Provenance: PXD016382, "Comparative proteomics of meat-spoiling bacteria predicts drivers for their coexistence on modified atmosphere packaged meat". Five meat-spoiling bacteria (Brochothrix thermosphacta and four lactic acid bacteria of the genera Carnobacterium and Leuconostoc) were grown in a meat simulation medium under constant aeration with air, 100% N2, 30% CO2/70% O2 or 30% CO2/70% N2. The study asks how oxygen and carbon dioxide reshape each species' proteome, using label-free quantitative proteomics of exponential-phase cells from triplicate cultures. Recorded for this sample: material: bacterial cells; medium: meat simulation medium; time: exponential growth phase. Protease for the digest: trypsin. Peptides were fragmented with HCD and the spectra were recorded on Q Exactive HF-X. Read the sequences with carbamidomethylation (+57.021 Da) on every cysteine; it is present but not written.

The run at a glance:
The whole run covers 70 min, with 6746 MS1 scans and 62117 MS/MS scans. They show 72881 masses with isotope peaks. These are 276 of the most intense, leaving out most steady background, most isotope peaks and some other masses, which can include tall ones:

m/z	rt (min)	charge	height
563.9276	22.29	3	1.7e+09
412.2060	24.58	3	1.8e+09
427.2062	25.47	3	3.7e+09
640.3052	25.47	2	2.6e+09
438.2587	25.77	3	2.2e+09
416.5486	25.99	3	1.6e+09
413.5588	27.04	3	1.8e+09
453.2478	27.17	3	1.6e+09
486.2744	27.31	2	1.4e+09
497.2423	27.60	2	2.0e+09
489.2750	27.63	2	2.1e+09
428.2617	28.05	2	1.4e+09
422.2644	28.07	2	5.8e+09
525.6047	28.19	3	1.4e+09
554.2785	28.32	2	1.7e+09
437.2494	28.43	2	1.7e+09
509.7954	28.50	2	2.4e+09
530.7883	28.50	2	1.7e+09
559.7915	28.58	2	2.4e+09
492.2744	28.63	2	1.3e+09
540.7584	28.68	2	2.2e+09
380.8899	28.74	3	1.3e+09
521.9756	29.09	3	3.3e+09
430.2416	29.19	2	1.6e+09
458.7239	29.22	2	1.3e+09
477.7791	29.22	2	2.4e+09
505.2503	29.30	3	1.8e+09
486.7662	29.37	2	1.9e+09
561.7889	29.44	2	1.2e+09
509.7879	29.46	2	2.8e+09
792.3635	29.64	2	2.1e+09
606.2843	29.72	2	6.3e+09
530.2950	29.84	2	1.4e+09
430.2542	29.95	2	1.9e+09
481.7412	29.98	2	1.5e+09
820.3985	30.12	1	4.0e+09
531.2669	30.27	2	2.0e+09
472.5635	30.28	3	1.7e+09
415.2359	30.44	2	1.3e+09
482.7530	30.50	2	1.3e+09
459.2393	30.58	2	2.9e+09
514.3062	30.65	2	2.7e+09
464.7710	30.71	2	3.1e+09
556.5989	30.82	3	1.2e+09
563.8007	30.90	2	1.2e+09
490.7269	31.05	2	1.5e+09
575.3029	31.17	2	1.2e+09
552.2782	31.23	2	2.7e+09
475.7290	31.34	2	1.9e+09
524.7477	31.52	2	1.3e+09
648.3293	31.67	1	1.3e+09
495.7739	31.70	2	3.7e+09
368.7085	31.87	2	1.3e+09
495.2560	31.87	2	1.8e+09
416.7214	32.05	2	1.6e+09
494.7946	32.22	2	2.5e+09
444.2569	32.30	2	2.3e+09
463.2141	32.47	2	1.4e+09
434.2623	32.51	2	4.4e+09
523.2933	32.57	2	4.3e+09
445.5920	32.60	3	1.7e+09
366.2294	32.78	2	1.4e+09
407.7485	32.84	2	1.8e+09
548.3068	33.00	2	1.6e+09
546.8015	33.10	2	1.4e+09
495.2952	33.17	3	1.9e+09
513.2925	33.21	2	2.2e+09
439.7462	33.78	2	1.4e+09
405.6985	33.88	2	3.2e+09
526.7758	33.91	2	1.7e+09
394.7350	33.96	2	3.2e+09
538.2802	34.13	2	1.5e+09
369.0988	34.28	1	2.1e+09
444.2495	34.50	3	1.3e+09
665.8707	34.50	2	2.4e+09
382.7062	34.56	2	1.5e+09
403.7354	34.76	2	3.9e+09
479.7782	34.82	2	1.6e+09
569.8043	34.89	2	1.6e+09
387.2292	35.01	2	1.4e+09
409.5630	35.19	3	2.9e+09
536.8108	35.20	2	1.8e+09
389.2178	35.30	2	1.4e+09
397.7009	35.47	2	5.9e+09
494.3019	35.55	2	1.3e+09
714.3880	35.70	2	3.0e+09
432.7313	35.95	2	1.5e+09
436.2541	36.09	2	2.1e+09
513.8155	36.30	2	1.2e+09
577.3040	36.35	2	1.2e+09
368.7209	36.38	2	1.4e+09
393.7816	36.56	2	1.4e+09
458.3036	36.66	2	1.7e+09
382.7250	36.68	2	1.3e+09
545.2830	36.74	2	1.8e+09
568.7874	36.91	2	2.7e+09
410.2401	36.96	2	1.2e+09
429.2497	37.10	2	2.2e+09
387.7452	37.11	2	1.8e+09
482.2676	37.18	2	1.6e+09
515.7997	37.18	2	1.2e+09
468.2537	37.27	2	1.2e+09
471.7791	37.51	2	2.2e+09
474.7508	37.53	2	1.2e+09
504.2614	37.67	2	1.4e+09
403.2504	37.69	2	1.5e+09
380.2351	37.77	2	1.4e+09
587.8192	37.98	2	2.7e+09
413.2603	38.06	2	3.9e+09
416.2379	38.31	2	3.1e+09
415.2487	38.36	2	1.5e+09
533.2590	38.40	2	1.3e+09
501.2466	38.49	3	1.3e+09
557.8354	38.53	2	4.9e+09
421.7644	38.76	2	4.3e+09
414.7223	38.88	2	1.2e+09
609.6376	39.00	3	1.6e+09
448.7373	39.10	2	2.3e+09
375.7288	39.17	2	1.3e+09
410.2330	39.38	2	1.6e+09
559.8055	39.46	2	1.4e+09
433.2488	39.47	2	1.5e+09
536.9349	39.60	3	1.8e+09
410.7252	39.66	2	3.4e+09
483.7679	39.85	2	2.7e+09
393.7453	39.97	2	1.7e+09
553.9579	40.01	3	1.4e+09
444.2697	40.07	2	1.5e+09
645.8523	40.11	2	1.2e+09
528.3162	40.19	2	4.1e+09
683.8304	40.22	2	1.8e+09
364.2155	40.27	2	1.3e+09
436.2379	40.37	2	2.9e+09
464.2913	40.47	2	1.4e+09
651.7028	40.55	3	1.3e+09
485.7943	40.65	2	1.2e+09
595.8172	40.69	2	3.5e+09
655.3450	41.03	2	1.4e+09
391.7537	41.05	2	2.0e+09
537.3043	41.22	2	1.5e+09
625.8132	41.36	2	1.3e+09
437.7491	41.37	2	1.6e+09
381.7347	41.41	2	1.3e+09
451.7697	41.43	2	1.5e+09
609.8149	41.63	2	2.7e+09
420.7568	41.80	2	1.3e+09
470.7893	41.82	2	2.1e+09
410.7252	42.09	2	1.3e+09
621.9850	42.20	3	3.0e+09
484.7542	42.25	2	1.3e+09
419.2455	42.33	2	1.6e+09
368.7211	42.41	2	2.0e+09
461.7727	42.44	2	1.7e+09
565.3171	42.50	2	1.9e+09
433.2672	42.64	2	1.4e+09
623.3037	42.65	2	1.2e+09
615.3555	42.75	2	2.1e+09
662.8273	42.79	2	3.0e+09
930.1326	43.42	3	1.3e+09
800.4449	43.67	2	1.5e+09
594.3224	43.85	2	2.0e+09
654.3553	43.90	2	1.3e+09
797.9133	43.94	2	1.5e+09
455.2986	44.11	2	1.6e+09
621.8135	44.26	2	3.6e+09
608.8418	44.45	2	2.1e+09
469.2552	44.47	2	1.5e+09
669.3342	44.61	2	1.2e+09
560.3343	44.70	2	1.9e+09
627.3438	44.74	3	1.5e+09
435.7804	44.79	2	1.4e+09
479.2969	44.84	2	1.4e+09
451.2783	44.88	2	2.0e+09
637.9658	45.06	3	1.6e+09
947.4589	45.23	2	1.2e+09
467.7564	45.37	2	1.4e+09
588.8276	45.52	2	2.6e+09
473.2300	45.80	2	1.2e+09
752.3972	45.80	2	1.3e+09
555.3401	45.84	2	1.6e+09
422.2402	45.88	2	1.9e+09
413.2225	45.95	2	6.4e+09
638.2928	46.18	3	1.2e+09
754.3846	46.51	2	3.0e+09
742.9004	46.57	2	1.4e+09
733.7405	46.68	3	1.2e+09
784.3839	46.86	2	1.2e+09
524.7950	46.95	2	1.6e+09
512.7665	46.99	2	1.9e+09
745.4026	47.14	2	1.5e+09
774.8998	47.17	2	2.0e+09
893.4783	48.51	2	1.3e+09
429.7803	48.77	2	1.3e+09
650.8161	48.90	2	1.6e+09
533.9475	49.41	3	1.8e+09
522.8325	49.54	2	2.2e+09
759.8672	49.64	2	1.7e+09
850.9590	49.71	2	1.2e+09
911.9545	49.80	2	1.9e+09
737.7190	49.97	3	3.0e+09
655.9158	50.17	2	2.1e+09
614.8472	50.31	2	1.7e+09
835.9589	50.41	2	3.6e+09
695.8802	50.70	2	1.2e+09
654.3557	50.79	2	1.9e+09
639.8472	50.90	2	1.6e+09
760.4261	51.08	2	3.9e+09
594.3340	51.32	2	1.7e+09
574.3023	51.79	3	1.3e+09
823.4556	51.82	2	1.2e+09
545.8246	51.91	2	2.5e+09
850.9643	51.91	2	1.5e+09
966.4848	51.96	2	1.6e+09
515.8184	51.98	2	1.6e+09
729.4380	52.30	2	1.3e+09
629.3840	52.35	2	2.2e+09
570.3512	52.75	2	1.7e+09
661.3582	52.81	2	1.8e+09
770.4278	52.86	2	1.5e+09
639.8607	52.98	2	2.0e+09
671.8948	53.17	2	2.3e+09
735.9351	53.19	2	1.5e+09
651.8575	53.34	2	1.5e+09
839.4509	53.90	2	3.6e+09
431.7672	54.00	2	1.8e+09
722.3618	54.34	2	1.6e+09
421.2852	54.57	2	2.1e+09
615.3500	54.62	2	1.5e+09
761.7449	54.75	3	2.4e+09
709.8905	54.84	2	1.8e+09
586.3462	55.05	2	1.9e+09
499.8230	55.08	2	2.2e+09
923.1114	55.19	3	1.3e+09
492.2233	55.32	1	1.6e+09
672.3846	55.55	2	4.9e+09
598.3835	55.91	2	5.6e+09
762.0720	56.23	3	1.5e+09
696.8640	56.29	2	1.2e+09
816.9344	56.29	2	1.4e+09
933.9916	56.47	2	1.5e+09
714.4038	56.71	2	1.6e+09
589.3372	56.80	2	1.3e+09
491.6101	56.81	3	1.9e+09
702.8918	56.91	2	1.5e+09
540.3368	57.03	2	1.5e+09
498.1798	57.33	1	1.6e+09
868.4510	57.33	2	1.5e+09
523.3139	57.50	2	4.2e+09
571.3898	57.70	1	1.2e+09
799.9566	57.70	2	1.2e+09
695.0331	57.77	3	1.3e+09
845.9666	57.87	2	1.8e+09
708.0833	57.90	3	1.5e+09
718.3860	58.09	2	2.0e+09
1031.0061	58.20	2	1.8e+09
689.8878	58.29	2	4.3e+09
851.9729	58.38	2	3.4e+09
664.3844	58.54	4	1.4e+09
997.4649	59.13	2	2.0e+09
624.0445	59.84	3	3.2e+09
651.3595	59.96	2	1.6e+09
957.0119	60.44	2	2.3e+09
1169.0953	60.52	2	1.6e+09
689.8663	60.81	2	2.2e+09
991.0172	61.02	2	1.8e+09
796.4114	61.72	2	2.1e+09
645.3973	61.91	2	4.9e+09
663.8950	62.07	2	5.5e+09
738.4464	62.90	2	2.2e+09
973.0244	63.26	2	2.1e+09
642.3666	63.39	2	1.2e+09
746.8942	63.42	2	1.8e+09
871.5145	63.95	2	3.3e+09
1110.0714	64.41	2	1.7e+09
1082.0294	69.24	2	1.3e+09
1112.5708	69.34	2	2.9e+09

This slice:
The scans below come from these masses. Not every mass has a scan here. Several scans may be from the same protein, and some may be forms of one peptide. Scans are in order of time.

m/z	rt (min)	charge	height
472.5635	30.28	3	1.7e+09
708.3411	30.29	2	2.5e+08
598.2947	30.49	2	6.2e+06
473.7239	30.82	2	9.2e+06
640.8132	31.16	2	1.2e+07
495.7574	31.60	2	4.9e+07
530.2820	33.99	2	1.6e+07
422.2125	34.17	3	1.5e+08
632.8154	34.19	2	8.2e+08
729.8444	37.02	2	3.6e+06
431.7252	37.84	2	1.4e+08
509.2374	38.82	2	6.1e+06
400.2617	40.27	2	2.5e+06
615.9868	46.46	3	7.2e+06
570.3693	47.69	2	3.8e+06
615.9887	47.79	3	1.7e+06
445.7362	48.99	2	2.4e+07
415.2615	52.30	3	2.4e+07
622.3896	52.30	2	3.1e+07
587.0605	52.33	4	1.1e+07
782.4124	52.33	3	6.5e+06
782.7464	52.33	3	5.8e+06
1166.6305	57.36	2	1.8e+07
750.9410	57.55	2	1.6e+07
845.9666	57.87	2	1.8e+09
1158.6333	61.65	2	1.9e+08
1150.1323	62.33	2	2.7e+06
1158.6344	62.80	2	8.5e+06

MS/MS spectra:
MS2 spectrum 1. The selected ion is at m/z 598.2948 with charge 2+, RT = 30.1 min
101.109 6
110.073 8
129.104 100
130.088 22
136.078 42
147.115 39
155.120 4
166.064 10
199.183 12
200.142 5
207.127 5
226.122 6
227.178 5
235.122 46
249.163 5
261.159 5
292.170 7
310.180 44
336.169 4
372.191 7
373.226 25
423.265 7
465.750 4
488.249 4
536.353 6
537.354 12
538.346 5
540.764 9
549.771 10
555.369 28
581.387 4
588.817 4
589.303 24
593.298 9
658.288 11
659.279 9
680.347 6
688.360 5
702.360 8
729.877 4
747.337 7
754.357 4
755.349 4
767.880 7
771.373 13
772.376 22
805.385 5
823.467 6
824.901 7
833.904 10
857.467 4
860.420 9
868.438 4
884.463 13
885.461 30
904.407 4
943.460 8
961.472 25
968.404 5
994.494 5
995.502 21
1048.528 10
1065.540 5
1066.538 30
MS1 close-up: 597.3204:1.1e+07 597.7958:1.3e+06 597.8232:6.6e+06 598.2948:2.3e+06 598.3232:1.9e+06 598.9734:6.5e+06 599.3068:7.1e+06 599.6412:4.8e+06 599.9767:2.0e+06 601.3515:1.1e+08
Proposed peptides: {"PHTLSGDDPTR": 0.99}
Fragment ions: y3 at 373.226, y4 at 488.249, y7 at 747.337, y8 at 860.420, y9 at 961.472, y10^2 at 549.771, b2 at 235.122, b3 at 336.169, y9-18 at 943.460, y10-18^2 at 540.764, a2 at 207.127, immonium H at 110.073

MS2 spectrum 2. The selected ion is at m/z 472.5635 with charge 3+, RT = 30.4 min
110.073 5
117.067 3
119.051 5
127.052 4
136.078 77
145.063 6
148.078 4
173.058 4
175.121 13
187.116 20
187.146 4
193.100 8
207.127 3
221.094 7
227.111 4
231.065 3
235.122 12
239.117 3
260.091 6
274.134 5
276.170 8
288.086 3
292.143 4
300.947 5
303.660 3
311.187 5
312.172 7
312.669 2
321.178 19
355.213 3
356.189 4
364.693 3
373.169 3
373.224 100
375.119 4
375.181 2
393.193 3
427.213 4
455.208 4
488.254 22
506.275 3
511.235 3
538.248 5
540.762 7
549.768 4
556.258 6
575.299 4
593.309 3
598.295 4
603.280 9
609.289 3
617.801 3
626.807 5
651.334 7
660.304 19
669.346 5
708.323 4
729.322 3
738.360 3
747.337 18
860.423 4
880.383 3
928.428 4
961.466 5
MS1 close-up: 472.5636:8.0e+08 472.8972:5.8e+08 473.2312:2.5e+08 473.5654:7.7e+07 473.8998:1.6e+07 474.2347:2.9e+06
Compared with scan 1, this peptide measures about 220.09 Da heavier. The peaks in common include that scan's y3, y4, y7, y8, y9 and y10^2. Shifted by that mass: scan 1's b2 to 455.208 (b4 here), b3 to 556.258 (b5 here).
Proposed peptides: {"YGPHTLSGDDPTR": 0.99}
Fragment ions: y1 at 175.121, y2 at 276.170, y3 at 373.224, y3^2 at 187.116, y4 at 488.254, y5 at 603.280, y6 at 660.304, y7 at 747.337, y8 at 860.423, y9 at 961.466, y10^2 at 549.768, y11^2 at 598.295, y12^2 at 626.807, b2 at 221.094, b4 at 455.208, b5 at 556.258, b6 at 669.346, b9 at 928.428, y3-18 at 355.213, y7-18 at 729.322, y10-18^2 at 540.762, y12-18^2 at 617.801, b5-18 at 538.248, b6-18 at 651.334, b7-18 at 738.360, a2 at 193.100, a4 at 427.213, SG-28 internal at 117.067, SG-18 internal at 127.052, SG internal at 145.063, GD internal at 173.058, PH-28 internal at 207.127, DD internal at 231.065, PH internal at 235.122, HT internal at 239.117, SGD internal at 260.091, GDD internal at 288.086, GPH internal at 292.143, SGDD internal at 375.119, GPHT internal at 393.193, PHTLSG internal at 593.309, immonium H at 110.073, immonium Y at 136.078

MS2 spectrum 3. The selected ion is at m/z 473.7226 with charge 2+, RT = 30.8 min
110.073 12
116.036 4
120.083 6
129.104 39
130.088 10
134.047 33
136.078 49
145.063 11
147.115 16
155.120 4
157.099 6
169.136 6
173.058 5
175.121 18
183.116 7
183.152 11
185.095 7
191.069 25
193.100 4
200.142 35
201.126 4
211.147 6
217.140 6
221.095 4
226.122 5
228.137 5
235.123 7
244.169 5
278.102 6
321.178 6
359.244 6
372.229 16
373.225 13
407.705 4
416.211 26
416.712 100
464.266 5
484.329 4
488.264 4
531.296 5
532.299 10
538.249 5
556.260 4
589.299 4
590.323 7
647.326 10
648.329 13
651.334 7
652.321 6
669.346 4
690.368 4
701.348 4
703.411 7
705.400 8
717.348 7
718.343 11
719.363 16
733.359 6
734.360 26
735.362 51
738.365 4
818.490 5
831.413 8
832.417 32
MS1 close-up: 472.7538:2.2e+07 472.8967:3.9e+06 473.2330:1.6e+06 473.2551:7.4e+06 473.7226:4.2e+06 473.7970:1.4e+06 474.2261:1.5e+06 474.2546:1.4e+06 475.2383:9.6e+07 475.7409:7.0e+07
Compared with scan 2, this peptide measures about 469.24 Da lighter. Recurring here: scan 2's b2, b5 and b6. Shifted by that mass: scan 2's y5 to 134.047 (y1 here), y6 to 191.069 (y2 here), y7 to 278.102 (y3 here).
Proposed peptides: {"YGPHTLSGD": 0.99}
Fragment ions: y1 at 134.047, y2 at 191.069, y3 at 278.102, b2 at 221.095, b5 at 556.260, b6 at 669.346, y1-18 at 116.036, y2-18 at 173.058, b5-18 at 538.249, b6-18 at 651.334, b7-18 at 738.365, a2 at 193.100, immonium H at 110.073, immonium Y at 136.078

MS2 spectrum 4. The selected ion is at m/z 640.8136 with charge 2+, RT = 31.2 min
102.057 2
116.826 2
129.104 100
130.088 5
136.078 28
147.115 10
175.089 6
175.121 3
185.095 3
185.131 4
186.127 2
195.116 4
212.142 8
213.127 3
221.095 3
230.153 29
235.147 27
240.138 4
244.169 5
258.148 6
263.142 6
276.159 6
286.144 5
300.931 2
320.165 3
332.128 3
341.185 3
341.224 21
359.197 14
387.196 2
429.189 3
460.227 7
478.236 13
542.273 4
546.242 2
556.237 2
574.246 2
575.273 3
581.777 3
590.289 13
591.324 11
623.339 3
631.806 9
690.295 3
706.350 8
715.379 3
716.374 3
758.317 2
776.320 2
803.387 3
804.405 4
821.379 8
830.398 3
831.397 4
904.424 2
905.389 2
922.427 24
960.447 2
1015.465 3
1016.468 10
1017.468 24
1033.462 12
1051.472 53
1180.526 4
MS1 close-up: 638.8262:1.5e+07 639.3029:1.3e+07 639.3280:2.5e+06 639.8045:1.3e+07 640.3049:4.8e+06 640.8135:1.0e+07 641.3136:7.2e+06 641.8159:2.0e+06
Proposed peptides: {"TKETDDIW[Oxidation]EK": 0.90}
Fragment ions: y1 at 147.115, y2 at 276.159, y3 at 478.236, y4 at 591.324, y5 at 706.350, y6 at 821.379, y7 at 922.427, y8 at 1051.472, y9^2 at 590.289, b2 at 230.153, b3 at 359.197, b5 at 575.273, b7 at 803.387, y1-18 at 129.104, y1-17 at 130.088, y2-18 at 258.148, y3-18 at 460.227, y7-18 at 904.424, y8-18 at 1033.462, y9-17^2 at 581.777, b2-18 at 212.142, b2-17 at 213.127, b3-18 at 341.185, prec-18^2 at 631.806, W[Oxidation]E internal at 332.128, immonium E at 102.057

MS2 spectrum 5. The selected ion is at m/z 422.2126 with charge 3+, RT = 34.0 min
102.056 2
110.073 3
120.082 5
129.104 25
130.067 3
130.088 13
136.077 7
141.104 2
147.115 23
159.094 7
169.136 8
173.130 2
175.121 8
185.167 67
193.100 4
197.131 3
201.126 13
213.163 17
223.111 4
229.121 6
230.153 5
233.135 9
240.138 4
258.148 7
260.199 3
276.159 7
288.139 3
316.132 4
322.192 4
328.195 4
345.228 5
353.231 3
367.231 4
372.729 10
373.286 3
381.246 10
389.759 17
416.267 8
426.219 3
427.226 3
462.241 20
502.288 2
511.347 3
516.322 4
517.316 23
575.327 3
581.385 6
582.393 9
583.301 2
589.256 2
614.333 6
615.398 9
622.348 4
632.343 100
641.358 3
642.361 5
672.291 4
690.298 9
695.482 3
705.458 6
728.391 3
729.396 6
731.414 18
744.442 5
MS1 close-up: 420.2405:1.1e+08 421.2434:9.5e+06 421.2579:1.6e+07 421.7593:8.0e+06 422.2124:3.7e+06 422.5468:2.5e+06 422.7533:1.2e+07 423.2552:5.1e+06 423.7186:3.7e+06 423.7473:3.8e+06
Against scan 4, this peptide measures about 16.00 Da lighter. The peaks in common include that scan's b2, y1 and y2. Moved by the same mass: that scan's y3 to 462.241, y4 to 575.327.
Proposed peptides: {"TKETDDIWEK": 0.99}
Fragment ions: y1 at 147.115, y2 at 276.159, y3 at 462.241, y4 at 575.327, b2 at 230.153, b5^2 at 288.139, b6 at 690.298, y1-18 at 129.104, y1-17 at 130.088, y2-18 at 258.148, y3-17^2 at 223.111, b6-18 at 672.291, immonium E at 102.056, immonium W at 159.094
Probably co-isolated: LVDTAGIR, charge 2, m/z 422.75; its peaks: y1 at 175.121, b2 at 213.163, y3 at 345.228, y4 at 416.267, y5 at 517.316, y6 at 632.343, y7 at 731.414

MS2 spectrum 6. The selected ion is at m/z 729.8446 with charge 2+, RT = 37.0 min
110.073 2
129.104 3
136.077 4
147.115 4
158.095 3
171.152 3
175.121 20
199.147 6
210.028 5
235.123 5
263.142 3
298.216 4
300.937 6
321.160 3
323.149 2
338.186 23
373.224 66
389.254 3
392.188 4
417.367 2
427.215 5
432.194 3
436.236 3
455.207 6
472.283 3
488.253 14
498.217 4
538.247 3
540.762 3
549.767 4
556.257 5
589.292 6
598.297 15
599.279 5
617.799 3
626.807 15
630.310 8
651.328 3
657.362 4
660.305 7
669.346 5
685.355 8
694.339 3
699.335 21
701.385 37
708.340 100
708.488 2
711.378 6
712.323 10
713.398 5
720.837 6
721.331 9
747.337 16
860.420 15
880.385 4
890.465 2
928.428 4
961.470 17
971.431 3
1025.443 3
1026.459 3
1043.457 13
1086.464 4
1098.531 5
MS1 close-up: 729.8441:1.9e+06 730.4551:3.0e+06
Compared with scan 2, the neutral mass is about 43.01 Da heavier. The peaks in common include that scan's y4, y6, y7, y8, y9, y10^2, y11^2 and y12^2. Moved by the same mass: that scan's b4 to 498.217, b9 to 971.431.
Proposed peptides: {"[Carbamyl]-YGPHTLSGDDPTR": 0.85}
Fragment ions: y1 at 175.121, y3 at 373.224, y4 at 488.253, y6 at 660.305, y7 at 747.337, y8 at 860.420, y9 at 961.470, y10 at 1098.531, y10^2 at 549.767, y11^2 at 598.297, y12^2 at 626.807, b4 at 498.217, b9 at 971.431, b10 at 1086.464, y1-17 at 158.095, y10-18^2 at 540.762, y11-18^2 at 589.292, y12-18^2 at 617.799, b6-18 at 694.339, prec-18^2 at 720.837, prec-17^2 at 721.331, PH internal at 235.123, immonium H at 110.073, immonium Y at 136.077

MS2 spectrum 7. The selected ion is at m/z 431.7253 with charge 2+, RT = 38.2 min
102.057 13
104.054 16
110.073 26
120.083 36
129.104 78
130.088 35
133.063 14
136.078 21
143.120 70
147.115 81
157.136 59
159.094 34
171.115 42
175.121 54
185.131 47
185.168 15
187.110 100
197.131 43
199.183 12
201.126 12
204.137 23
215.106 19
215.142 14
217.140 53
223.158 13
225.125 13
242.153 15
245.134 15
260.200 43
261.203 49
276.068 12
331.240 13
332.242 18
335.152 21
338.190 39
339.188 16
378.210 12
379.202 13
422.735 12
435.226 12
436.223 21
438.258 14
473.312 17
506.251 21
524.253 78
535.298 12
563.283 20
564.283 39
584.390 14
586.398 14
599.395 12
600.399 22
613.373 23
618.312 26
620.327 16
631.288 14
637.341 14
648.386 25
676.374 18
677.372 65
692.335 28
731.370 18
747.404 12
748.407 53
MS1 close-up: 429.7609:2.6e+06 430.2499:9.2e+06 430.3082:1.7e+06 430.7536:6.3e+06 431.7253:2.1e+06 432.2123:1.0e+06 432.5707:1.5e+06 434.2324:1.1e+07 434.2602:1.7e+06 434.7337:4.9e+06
Proposed peptides: {"GLWTEEK": 0.80}
Fragment ions: y1 at 147.115, y4 at 506.251, y5 at 692.335, b2 at 171.115, y1-17 at 130.088, b3-18 at 339.188, a2 at 143.120, immonium W at 159.094

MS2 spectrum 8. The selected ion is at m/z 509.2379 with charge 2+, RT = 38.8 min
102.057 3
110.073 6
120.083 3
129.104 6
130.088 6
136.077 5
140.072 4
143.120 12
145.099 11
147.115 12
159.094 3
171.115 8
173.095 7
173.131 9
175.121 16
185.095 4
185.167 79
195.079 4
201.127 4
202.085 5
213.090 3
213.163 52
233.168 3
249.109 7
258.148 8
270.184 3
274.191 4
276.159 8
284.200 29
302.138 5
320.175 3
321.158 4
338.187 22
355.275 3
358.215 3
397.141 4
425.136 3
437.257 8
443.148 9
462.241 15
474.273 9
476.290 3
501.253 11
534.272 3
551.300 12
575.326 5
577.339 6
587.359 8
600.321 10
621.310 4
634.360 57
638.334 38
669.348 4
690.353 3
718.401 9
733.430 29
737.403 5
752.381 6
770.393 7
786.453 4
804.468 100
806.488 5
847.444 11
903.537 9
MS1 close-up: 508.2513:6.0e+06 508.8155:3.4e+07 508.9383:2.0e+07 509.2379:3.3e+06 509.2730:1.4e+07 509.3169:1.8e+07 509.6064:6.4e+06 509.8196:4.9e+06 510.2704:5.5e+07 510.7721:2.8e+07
Proposed peptides: {"[Glu->pyro-Glu]-ETDDIWEK": 0.35}
Fragment ions: y1 at 147.115, y2 at 276.159, y3 at 462.241, y4 at 575.326, y5 at 690.353, b2 at 213.090, b4 at 443.148, y1-18 at 129.104, y1-17 at 130.088, y2-18 at 258.148, b2-18 at 195.079, b4-18 at 425.136, a2 at 185.095, immonium E at 102.057, immonium W at 159.094

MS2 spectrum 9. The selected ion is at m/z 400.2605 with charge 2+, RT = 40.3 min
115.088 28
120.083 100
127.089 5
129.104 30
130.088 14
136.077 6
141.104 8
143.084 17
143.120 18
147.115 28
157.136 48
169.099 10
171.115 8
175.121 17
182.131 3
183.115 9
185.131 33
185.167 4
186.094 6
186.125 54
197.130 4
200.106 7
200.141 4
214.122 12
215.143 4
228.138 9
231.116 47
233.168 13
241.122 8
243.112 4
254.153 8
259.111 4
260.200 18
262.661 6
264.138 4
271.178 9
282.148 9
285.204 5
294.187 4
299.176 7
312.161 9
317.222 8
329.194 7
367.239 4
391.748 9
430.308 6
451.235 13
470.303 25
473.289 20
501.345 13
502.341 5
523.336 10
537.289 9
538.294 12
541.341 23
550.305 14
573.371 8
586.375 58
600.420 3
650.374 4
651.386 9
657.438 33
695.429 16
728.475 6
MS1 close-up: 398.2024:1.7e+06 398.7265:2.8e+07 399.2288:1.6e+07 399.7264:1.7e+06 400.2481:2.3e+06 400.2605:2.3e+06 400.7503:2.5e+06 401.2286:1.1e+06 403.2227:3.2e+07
Proposed peptides: {"AAGVALGLK": 0.99}
Fragment ions: y1 at 147.115, y2 at 260.200, y3 at 317.222, y4 at 430.308, y5 at 501.345, y6 at 600.420, y7 at 657.438, y8 at 728.475, b2 at 143.084, b3 at 200.106, b4 at 299.176, y1-18 at 129.104, y1-17 at 130.088, a2 at 115.088, a4 at 271.178, prec-17^2 at 391.748, AGV internal at 228.138

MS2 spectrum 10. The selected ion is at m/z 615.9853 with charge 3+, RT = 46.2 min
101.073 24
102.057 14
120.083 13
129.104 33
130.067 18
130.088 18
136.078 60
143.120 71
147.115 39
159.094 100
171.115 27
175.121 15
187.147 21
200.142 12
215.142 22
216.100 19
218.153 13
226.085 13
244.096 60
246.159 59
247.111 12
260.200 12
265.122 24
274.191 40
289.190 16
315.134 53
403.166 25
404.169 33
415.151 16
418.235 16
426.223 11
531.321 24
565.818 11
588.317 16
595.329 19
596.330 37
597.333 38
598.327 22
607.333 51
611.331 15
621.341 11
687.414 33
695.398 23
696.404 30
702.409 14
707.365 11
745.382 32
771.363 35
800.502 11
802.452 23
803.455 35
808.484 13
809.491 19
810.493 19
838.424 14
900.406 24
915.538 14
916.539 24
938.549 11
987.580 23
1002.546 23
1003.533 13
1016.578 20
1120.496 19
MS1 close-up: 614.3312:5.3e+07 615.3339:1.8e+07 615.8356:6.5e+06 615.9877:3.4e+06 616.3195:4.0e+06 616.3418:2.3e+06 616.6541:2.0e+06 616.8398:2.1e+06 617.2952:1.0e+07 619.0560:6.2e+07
Proposed peptides: {"GLWTEEKENEVIEAAK": 0.90}
Fragment ions: y1 at 147.115, y2 at 218.153, y3 at 289.190, y4 at 418.235, y5 at 531.321, y10^2 at 565.818, y13^2 at 745.382, y14^2 at 838.424, b2 at 171.115, y1-18 at 129.104, y1-17 at 130.088, y2-18 at 200.142, a2 at 143.120, immonium E at 102.057, immonium W at 159.094

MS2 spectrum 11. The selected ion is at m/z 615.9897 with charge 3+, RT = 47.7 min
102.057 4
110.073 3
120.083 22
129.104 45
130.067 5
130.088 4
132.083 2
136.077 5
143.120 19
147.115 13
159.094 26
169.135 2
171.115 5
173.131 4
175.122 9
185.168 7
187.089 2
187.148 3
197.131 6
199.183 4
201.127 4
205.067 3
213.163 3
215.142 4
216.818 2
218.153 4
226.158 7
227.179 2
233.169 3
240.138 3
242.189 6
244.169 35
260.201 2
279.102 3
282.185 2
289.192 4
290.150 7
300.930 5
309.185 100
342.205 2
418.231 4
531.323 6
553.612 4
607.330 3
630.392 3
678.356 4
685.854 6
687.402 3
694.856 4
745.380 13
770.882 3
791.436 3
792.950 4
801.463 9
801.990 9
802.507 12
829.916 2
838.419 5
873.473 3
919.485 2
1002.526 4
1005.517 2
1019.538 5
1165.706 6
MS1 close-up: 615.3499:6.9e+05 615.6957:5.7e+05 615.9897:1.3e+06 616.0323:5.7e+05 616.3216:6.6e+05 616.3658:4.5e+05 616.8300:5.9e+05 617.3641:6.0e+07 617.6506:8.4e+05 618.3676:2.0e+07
Same precursor as scan 10. The peaks in common include scan 10's b2, y1, y2, y3, y4, y5, y13^2 and y14^2.
Proposed peptides: {"GLWTEEKENEVIEAAK": 0.99}
Fragment ions: y1 at 147.115, y2 at 218.153, y3 at 289.192, y4 at 418.231, y5 at 531.323, y6 at 630.392, y8 at 873.473, y9 at 1002.526, y12^2 at 694.856, y13^2 at 745.380, y14^2 at 838.419, b2 at 171.115, y1-18 at 129.104, y1-17 at 130.088, y2-17 at 201.127, y12-18^2 at 685.854, y14-17^2 at 829.916, b13-17^2 at 770.882, a2 at 143.120, EVI internal at 342.205, immonium E at 102.057, immonium W at 159.094

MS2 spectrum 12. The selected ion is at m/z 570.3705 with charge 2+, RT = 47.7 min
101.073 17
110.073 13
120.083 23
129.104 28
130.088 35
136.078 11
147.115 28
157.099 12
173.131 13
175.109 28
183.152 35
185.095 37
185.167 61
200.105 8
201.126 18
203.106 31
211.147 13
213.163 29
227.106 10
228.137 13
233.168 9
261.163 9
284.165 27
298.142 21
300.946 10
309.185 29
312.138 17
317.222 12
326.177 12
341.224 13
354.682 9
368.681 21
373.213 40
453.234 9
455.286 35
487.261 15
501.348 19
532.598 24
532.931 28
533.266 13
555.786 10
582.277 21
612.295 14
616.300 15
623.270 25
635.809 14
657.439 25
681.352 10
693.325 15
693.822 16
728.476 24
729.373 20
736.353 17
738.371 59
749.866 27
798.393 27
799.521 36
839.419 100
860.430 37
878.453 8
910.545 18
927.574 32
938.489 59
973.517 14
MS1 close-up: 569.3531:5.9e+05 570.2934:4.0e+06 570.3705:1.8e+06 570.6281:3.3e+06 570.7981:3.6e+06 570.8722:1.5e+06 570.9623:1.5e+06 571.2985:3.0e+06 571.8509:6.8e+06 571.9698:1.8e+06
Relative to scan 9, this peptide measures about 340.22 Da heavier. The peaks in common include scan 9's y1, y3, y5, y7 and y8.
Proposed peptides: {"IVQAAGVALGLK": 0.99}
Fragment ions: y1 at 147.115, y3 at 317.222, y5 at 501.348, y7 at 657.439, y8 at 728.476, y9 at 799.521, y10 at 927.574, b2 at 213.163, b3 at 341.224, y1-18 at 129.104, y1-17 at 130.088, y10-17 at 910.545, a2 at 185.167, AAG internal at 200.105, AGV internal at 228.137, immonium Q at 101.073

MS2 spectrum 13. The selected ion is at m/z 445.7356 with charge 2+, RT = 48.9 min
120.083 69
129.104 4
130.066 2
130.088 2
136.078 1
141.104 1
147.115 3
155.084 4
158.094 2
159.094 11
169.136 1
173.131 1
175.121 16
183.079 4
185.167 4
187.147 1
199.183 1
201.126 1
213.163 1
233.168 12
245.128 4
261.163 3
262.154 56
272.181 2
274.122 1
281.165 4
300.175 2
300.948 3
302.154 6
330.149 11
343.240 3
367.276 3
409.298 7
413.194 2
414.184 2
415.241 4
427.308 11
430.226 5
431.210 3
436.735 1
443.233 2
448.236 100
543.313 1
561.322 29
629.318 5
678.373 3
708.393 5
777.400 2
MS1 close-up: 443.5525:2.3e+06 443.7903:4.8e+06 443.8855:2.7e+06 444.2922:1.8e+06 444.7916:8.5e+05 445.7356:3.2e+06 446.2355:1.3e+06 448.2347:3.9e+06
Proposed peptides: {"[Glu->pyro-Glu]-EAFLWSR": 0.75}
Fragment ions: y1 at 175.121, y2 at 262.154, y3 at 448.236, y4 at 561.322, y4^2 at 281.165, y5 at 708.393, b2 at 183.079, b3 at 330.149, b4 at 443.233, b5 at 629.318, y1-17 at 158.094, y2-17 at 245.128, y3-18 at 430.226, y3-17 at 431.210, y4-18 at 543.313, a2 at 155.084, a3 at 302.154, a4 at 415.241, FL-28 internal at 233.168, FL internal at 261.163, LW-28 internal at 272.181, WS internal at 274.122, LW internal at 300.175, immonium F at 120.083, immonium W at 159.094

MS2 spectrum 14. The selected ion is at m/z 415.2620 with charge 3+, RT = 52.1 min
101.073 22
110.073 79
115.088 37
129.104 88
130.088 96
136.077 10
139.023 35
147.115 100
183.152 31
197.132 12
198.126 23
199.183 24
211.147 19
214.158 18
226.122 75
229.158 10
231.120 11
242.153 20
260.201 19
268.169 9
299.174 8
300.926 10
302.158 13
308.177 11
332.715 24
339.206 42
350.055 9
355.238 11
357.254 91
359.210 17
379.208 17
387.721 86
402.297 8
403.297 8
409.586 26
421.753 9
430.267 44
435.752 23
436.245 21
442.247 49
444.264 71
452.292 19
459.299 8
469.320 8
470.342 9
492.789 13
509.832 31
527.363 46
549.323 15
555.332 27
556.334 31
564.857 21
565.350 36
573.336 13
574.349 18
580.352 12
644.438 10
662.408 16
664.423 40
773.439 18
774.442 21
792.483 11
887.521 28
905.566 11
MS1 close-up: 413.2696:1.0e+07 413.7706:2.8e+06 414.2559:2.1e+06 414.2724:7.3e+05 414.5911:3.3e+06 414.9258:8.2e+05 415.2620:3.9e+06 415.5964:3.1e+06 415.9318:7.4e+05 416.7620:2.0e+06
Proposed peptides: {"PQLIQHGLPLK": 0.99}
Fragment ions: y1 at 147.115, y2 at 260.201, y3 at 357.254, y4 at 470.342, y5 at 527.363, y6 at 664.423, y6^2 at 332.715, y7 at 792.483, y8 at 905.566, y9^2 at 509.832, b2 at 226.122, b3 at 339.206, b4 at 452.292, b5 at 580.352, b6^2 at 359.210, b7 at 774.442, b7^2 at 387.721, b8 at 887.521, b8^2 at 444.264, b9^2 at 492.789, y1-18 at 129.104, y1-17 at 130.088, y10-17^2 at 565.350, b7-17^2 at 379.208, b8-17^2 at 435.752, a2 at 198.126, prec-17^3 at 409.586, LP-28 internal at 183.152, LP internal at 211.147, QL-28 internal at 214.158, QL internal at 242.153, GLP internal at 268.169, HGL internal at 308.177, QLI internal at 355.238, immonium Q at 101.073, immonium H at 110.073

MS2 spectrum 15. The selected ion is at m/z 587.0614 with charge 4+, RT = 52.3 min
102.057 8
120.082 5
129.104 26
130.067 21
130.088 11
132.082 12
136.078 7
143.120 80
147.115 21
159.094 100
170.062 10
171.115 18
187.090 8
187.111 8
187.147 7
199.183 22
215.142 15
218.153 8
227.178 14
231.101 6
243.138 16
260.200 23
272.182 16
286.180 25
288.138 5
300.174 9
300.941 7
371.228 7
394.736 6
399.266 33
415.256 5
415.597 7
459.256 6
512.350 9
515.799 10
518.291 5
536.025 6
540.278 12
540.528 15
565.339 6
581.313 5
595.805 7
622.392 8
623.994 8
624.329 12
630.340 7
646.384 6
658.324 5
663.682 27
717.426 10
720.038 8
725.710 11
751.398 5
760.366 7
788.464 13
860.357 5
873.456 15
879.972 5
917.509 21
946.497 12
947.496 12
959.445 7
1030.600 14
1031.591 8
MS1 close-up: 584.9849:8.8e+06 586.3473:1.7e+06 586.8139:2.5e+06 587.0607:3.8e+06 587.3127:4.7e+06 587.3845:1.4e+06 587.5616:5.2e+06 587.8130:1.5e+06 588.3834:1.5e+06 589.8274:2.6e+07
Against scan 11, the neutral mass is about 499.27 Da heavier. The peaks in common include that scan's b2 and y1. Moved by the same mass: that scan's y2 to 717.426 (y6 here), y3 to 788.464 (y7 here), y4 to 917.509 (y8 here), y5 to 1030.600 (y9 here).
Proposed peptides: {"GLWTEEKENEVIEAAKEEIK": 0.99}
Fragment ions: y1 at 147.115, y2 at 260.200, y4 at 518.291, y5 at 646.384, y6 at 717.426, y7 at 788.464, y7^2 at 394.736, y8 at 917.509, y8^2 at 459.256, y9 at 1030.600, y9^2 at 515.799, y10^2 at 565.339, y13^2 at 751.398, y15^2 at 879.972, y17^3 at 663.682, y18^3 at 725.710, b2 at 171.115, b11^2 at 658.324, y1-18 at 129.104, y1-17 at 130.088, a2 at 143.120, IE-28 internal at 215.142, TE internal at 231.101, IE internal at 243.138, LW-28 internal at 272.182, WT internal at 288.138, LW internal at 300.174, immonium E at 102.057, immonium W at 159.094

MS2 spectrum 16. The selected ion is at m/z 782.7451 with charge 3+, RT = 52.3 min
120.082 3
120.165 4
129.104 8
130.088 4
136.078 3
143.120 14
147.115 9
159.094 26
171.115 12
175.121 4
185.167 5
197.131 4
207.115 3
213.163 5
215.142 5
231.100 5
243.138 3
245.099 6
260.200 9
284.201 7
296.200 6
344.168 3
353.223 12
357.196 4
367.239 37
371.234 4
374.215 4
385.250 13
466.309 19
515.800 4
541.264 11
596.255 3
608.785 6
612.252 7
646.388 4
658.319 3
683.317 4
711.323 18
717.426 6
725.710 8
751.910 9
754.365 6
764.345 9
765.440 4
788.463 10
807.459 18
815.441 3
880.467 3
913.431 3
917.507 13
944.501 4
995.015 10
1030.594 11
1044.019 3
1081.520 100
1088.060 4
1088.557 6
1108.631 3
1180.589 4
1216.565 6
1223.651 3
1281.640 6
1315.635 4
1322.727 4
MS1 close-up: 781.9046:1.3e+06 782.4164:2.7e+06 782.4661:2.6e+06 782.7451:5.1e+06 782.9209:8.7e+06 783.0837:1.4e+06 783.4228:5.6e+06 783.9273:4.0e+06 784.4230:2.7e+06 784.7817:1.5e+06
Proposed peptides: {"GLWTEEKENEVIEAAKEEIK picked at isotope +1": 0.99}
Fragment ions: y1 at 147.115, y2 at 260.200, y5 at 646.388, y6 at 717.426, y7 at 788.463, y8 at 917.507, y9 at 1030.594, y9^2 at 515.800, y16^2 at 944.501, y17^2 at 995.015, y18^2 at 1088.060, y18^3 at 725.710, b2 at 171.115, b3 at 357.196, b10 at 1216.565, b10^2 at 608.785, b11 at 1315.635, b11^2 at 658.319, y1-18 at 129.104, y1-17 at 130.088, y3-18 at 371.234, a2 at 143.120, immonium W at 159.094, y18^2 iso1 at 1088.557

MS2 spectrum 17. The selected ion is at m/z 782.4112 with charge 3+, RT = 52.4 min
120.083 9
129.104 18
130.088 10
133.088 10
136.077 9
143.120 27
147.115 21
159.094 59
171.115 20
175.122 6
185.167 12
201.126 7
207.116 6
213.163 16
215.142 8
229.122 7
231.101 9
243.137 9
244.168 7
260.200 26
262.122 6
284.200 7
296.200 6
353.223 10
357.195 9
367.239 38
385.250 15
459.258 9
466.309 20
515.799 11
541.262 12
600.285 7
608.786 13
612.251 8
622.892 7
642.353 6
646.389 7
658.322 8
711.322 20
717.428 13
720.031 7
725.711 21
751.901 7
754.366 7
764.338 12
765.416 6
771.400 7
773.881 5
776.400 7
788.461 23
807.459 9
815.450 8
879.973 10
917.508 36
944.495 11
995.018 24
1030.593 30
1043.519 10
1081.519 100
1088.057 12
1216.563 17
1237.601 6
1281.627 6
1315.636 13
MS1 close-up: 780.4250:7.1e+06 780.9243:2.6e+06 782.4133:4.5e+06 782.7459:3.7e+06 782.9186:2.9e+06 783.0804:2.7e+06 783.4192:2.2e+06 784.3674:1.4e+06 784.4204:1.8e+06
The same neutral mass as scan 15, in a different charge state and at about the same time. Recurring here: that scan's y6, y7, y8, y8^2, y9, y9^2, y15^2 and y18^3.
Proposed peptides: {"GLWTEEKENEVIEAAKEEIK": 0.99}
Fragment ions: y1 at 147.115, y2 at 260.200, y5 at 646.389, y6 at 717.428, y7 at 788.461, y8 at 917.508, y8^2 at 459.258, y9 at 1030.593, y9^2 at 515.799, y14^2 at 815.450, y15^2 at 879.973, y16^2 at 944.495, y17^2 at 995.018, y18^2 at 1088.057, y18^3 at 725.711, b2 at 171.115, b3 at 357.195, b10 at 1216.563, b10^2 at 608.786, b11 at 1315.636, b11^2 at 658.322, b18^2 at 1043.519, y1-18 at 129.104, y1-17 at 130.088, a2 at 143.120, VI-28 internal at 185.167, EV-28 internal at 201.126, VI internal at 213.163, IE-28 internal at 215.142, EV internal at 229.122, TE internal at 231.101, IE internal at 243.137, immonium W at 159.094

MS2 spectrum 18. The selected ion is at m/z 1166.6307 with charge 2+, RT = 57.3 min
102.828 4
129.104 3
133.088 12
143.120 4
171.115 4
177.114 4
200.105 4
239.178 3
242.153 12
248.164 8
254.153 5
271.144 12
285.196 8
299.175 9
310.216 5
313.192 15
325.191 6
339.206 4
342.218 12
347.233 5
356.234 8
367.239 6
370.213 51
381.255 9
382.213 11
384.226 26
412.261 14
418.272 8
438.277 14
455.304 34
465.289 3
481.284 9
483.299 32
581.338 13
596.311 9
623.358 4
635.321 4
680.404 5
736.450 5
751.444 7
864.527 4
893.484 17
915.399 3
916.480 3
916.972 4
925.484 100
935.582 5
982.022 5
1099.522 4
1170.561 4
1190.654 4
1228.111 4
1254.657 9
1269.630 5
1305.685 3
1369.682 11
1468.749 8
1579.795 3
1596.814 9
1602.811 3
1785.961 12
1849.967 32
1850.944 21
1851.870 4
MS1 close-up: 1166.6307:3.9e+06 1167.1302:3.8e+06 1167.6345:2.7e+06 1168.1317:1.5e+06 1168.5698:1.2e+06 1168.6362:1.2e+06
Proposed peptides: {"AVAAGIPGVQVDGM[Oxidation]DALAVYAVTK": 0.99}
Fragment ions: y2 at 248.164, y3 at 347.233, y4 at 418.272, y5 at 581.338, y6 at 680.404, y7 at 751.444, y8 at 864.527, y12 at 1254.657, y13 at 1369.682, y14 at 1468.749, y15 at 1596.814, y18 at 1849.967, y18^2 at 925.484, y19^2 at 982.022, b2 at 171.115, b3 at 242.153, b4 at 313.192, b5 at 370.213, b6 at 483.299, b9 at 736.450, y1-18 at 129.104, y12-64 at 1190.654, y13-64 at 1305.685, y15-17 at 1579.795, y18-64 at 1785.961, y18-64^2 at 893.484, y18-18^2 at 916.480, y18-17^2 at 916.972, b6-18 at 465.289, a2 at 143.120, a4 at 285.196, a5 at 342.218, a6 at 455.304, AAG internal at 200.105, PGV internal at 254.153, VAAG internal at 299.175, GIPG internal at 325.191, AGIP internal at 339.206, IPGV internal at 367.239, PGVQ internal at 382.213, GVQV internal at 384.226, PGVQV internal at 481.284, PGVQVD internal at 596.311

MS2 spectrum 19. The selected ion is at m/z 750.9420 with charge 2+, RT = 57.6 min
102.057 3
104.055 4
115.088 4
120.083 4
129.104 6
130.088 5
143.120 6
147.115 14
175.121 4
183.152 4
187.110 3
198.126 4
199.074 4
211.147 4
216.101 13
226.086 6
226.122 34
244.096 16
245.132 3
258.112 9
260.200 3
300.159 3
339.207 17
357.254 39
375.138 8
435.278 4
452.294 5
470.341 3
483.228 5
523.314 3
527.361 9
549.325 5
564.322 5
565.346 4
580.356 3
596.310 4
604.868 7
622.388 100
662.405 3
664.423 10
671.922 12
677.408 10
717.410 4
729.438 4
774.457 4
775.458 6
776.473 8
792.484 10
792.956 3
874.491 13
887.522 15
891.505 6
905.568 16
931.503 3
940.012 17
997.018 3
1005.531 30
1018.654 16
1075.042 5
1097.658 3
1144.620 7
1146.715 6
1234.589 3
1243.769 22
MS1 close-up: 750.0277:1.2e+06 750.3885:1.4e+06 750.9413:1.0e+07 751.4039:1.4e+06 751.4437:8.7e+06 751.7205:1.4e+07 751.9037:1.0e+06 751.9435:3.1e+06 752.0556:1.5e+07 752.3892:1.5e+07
Compared with scan 14, the neutral mass is about 257.11 Da heavier. The peaks in common include scan 14's y1, y2, y3, y4, y5, y6, y7 and y8. Shifted by that mass: scan 14's b2 to 483.228 (b4 here), b3 to 596.310 (b5 here), b8 to 1144.620 (b10 here).
Proposed peptides: {"[Carbamyl]-DVPQLIQHGLPLK": 0.85}
Fragment ions: y1 at 147.115, y2 at 260.200, y3 at 357.254, y4 at 470.341, y5 at 527.361, y6 at 664.423, y7 at 792.484, y8 at 905.568, y9 at 1018.654, y10 at 1146.715, y11 at 1243.769, y11^2 at 622.388, y12^2 at 671.922, b2 at 258.112, b4 at 483.228, b5 at 596.310, b10 at 1144.620, y1-18 at 129.104, y1-17 at 130.088, y7-17 at 775.458, y10-17^2 at 565.346, LP-28 internal at 183.152, PQ-28 internal at 198.126, LP internal at 211.147, PQ internal at 226.122, PQL internal at 339.207, PQLI internal at 452.294, PQLIQ internal at 580.356, PQLIQH internal at 717.410

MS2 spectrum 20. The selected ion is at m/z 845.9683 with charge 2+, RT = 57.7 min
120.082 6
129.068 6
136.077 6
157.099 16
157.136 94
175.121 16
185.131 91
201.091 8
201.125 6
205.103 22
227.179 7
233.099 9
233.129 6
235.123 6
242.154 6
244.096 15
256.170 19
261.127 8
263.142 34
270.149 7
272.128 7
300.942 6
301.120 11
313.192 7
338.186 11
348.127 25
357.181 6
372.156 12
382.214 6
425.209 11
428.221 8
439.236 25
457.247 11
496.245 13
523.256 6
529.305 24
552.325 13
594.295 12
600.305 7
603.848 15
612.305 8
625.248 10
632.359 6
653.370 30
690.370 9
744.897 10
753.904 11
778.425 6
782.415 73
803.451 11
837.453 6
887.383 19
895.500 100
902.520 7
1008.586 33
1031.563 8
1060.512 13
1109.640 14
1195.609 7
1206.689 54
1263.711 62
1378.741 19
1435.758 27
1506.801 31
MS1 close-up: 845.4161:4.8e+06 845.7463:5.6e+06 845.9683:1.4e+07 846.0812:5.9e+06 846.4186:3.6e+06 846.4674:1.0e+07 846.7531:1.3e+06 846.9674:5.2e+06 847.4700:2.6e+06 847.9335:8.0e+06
Proposed peptides: {"AIAGDGPTLIETLTYR": 0.99}
Fragment ions: y1 at 175.121, y2 at 338.186, y3 at 439.236, y4 at 552.325, y5 at 653.370, y6 at 782.415, y7 at 895.500, y8 at 1008.586, y9 at 1109.640, y10 at 1206.689, y10^2 at 603.848, y11 at 1263.711, y11^2 at 632.359, y12 at 1378.741, y13 at 1435.758, y14 at 1506.801, y14^2 at 753.904, b2 at 185.131, b3 at 256.170, b4 at 313.192, b5 at 428.221, y14-18^2 at 744.897, b9-18 at 778.425, a2 at 157.136, prec-17^2 at 837.453, AG internal at 129.068, LI internal at 227.179, IAG internal at 242.154, AGD internal at 244.096, AGDG internal at 301.120, IAGD internal at 357.181, immonium Y at 136.077

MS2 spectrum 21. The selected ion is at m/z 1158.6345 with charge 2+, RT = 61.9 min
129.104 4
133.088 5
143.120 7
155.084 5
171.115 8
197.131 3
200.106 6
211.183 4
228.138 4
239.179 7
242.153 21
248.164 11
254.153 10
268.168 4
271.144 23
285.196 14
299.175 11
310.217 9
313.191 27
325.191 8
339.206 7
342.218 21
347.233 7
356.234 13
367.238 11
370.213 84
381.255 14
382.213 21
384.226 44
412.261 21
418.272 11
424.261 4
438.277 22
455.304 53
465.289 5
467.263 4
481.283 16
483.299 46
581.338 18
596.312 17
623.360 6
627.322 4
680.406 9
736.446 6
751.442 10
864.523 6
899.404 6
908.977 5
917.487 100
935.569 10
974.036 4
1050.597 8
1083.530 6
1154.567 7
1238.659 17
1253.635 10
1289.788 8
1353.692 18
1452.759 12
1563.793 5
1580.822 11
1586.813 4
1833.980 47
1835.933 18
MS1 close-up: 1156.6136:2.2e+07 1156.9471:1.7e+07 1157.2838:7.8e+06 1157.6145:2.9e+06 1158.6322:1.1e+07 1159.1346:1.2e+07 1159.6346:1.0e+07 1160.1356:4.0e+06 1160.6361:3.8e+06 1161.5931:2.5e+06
Against scan 18, the neutral mass is about 15.99 Da lighter. Shared peaks include scan 18's b9, y2, y3, y4, y5, y6, y7 and y8. Shifted by that mass: scan 18's y12 to 1238.659, y13 to 1353.692, y14 to 1452.759, y15 to 1580.822, y18 to 1833.980.
Proposed peptides: {"AVAAGIPGVQVDGMDALAVYAVTK": 0.99}
Fragment ions: y2 at 248.164, y3 at 347.233, y4 at 418.272, y5 at 581.338, y6 at 680.406, y7 at 751.442, y8 at 864.523, y9 at 935.569, y10 at 1050.597, y12 at 1238.659, y13 at 1353.692, y14 at 1452.759, y15 at 1580.822, y18 at 1833.980, y18^2 at 917.487, y19^2 at 974.036, b2 at 171.115, b3 at 242.153, b4 at 313.191, b5 at 370.213, b6 at 483.299, b9 at 736.446, y1-18 at 129.104, y15-17 at 1563.793, y18-17^2 at 908.977, b6-18 at 465.289, a2 at 143.120, a4 at 285.196, a5 at 342.218, a6 at 455.304, PG internal at 155.084, AAG internal at 200.106, VQ internal at 228.138, PGV internal at 254.153, GIP internal at 268.168, VAAG internal at 299.175, GIPG internal at 325.191, AGIP internal at 339.206, IPGV internal at 367.238, PGVQ internal at 382.213, GVQV internal at 384.226, PGVQV internal at 481.283, PGVQVD internal at 596.312

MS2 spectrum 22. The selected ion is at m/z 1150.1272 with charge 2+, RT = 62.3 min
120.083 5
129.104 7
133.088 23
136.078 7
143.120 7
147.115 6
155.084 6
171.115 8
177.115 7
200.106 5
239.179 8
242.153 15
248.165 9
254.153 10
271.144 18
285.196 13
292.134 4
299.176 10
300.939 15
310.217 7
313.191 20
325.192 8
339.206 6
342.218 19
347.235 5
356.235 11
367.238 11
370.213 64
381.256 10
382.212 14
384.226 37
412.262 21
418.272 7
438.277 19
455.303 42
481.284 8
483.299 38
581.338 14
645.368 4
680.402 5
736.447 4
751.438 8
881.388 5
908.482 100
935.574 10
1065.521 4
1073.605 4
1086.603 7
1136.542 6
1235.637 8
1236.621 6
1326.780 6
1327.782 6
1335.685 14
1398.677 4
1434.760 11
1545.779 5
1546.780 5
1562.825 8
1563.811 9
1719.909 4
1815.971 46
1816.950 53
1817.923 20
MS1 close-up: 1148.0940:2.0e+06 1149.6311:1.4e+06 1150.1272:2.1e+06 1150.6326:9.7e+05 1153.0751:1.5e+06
Compared with scan 21, this peptide measures about 17.01 Da lighter. Shared peaks include that scan's b9, y2, y3, y4, y5, y6, y7 and y9. Shifted by that mass: that scan's y18 to 1816.950.
Proposed peptides: {"AVAAGIPGVQ[Ammonia-loss]VDGMDALAVYAVTK": 0.70}
Fragment ions: y1 at 147.115, y2 at 248.165, y3 at 347.235, y4 at 418.272, y5 at 581.338, y6 at 680.402, y7 at 751.438, y9 at 935.574, y18 at 1816.950, b2 at 171.115, b3 at 242.153, b4 at 313.191, b5 at 370.213, b6 at 483.299, b9 at 736.447, y1-18 at 129.104, y13-18 at 1335.685, y14-18 at 1434.760, y15-18 at 1545.779, y15-17 at 1546.780, a2 at 143.120, a4 at 285.196, a5 at 342.218, a6 at 455.303, AAG internal at 200.106, PGV internal at 254.153, VAAG internal at 299.176, GIPG internal at 325.192, AGIP internal at 339.206, IPGV internal at 367.238, immonium Y at 136.078

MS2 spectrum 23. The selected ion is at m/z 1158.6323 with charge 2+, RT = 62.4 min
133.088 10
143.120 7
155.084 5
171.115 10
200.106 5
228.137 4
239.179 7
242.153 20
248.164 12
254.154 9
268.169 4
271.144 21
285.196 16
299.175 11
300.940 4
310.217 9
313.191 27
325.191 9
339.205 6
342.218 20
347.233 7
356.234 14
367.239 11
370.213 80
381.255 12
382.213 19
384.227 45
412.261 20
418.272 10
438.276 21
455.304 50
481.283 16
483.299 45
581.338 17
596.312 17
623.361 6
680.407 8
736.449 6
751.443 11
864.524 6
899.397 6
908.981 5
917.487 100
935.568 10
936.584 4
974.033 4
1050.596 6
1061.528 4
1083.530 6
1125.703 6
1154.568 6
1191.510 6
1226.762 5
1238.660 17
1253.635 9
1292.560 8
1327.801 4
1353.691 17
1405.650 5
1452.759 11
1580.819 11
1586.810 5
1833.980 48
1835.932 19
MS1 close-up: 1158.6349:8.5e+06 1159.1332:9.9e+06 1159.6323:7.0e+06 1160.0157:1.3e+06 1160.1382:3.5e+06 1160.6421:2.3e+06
Same precursor as scan 21 and at about the same time. Recurring here: that scan's y10, y12, y13, y14, y15, y18, y18^2 and y19^2.
Proposed peptides: {"AVAAGIPGVQVDGMDALAVYAVTK": 0.99}
Fragment ions: y2 at 248.164, y3 at 347.233, y4 at 418.272, y5 at 581.338, y6 at 680.407, y7 at 751.443, y8 at 864.524, y9 at 935.568, y10 at 1050.596, y12 at 1238.660, y13 at 1353.691, y14 at 1452.759, y15 at 1580.819, y18 at 1833.980, y18^2 at 917.487, y19^2 at 974.033, b2 at 171.115, b3 at 242.153, b4 at 313.191, b5 at 370.213, b6 at 483.299, b9 at 736.449, y18-17^2 at 908.981, a2 at 143.120, a4 at 285.196, a5 at 342.218, a6 at 455.304, PG internal at 155.084, AAG internal at 200.106, VQ internal at 228.137, PGV internal at 254.154, GIP internal at 268.169, VAAG internal at 299.175, GIPG internal at 325.191, AGIP internal at 339.205, IPGV internal at 367.239, PGVQ internal at 382.213, GVQV internal at 384.227, PGVQV internal at 481.283, PGVQVD internal at 596.312

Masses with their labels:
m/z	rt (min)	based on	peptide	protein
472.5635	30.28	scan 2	YGPHTLSGDDPTR	pdhA
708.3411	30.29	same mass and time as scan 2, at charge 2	YGPHTLSGDDPTR	pdhA
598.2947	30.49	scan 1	PHTLSGDDPTR	pdhA
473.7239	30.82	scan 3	YGPHTLSGD	pdhA
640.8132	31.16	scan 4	TKETDDIW[Oxidation]EK	pdhA
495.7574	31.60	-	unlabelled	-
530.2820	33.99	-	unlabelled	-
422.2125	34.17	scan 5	TKETDDIWEK	pdhA
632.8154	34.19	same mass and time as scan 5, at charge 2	TKETDDIWEK	pdhA
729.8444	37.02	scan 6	[Carbamyl]-YGPHTLSGDDPTR	pdhA
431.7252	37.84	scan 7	GLWTEEK (uncertain)	pdhA, if the peptide is right
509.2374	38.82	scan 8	[Glu->pyro-Glu]-ETDDIWEK (only a guess)	pdhA, if the peptide is right
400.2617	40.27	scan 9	AAGVALGLK	pdhA
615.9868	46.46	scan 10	GLWTEEKENEVIEAAK	pdhA
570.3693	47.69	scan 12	IVQAAGVALGLK	pdhA
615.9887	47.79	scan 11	GLWTEEKENEVIEAAK	pdhA
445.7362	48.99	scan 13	[Glu->pyro-Glu]-EAFLWSR (uncertain)	pdhA, if the peptide is right
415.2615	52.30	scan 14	PQLIQHGLPLK	pdhA
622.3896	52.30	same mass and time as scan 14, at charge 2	PQLIQHGLPLK	pdhA
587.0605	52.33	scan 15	GLWTEEKENEVIEAAKEEIK	pdhA
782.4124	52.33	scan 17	GLWTEEKENEVIEAAKEEIK	pdhA
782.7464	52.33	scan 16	GLWTEEKENEVIEAAKEEIK picked at isotope +1	pdhA
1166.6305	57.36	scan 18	AVAAGIPGVQVDGM[Oxidation]DALAVYAVTK	pdhA
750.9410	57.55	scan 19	[Carbamyl]-DVPQLIQHGLPLK	pdhA
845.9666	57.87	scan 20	AIAGDGPTLIETLTYR	pdhA
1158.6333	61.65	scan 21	AVAAGIPGVQVDGMDALAVYAVTK	pdhA
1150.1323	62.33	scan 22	AVAAGIPGVQ[Ammonia-loss]VDGMDALAVYAVTK (uncertain)	pdhA, if the peptide is right
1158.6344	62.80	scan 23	AVAAGIPGVQVDGMDALAVYAVTK	pdhA

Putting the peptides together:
- Scans 1, 2, 3, 4, 5, 6, 9, 10, 11, 12, 14, 15, 16, 17, 18, 19, 20, 21 and 23: 12 peptides of Pyruvate dehydrogenase E1 component subunit alpha (pdhA, A0A2R8A0V9). These scans cover residues 106-118, 150-161, 225-248, 254-282, 285-294 and 309-328 of its 370 residues. Scans 7, 8, 13 and 22 may belong here too.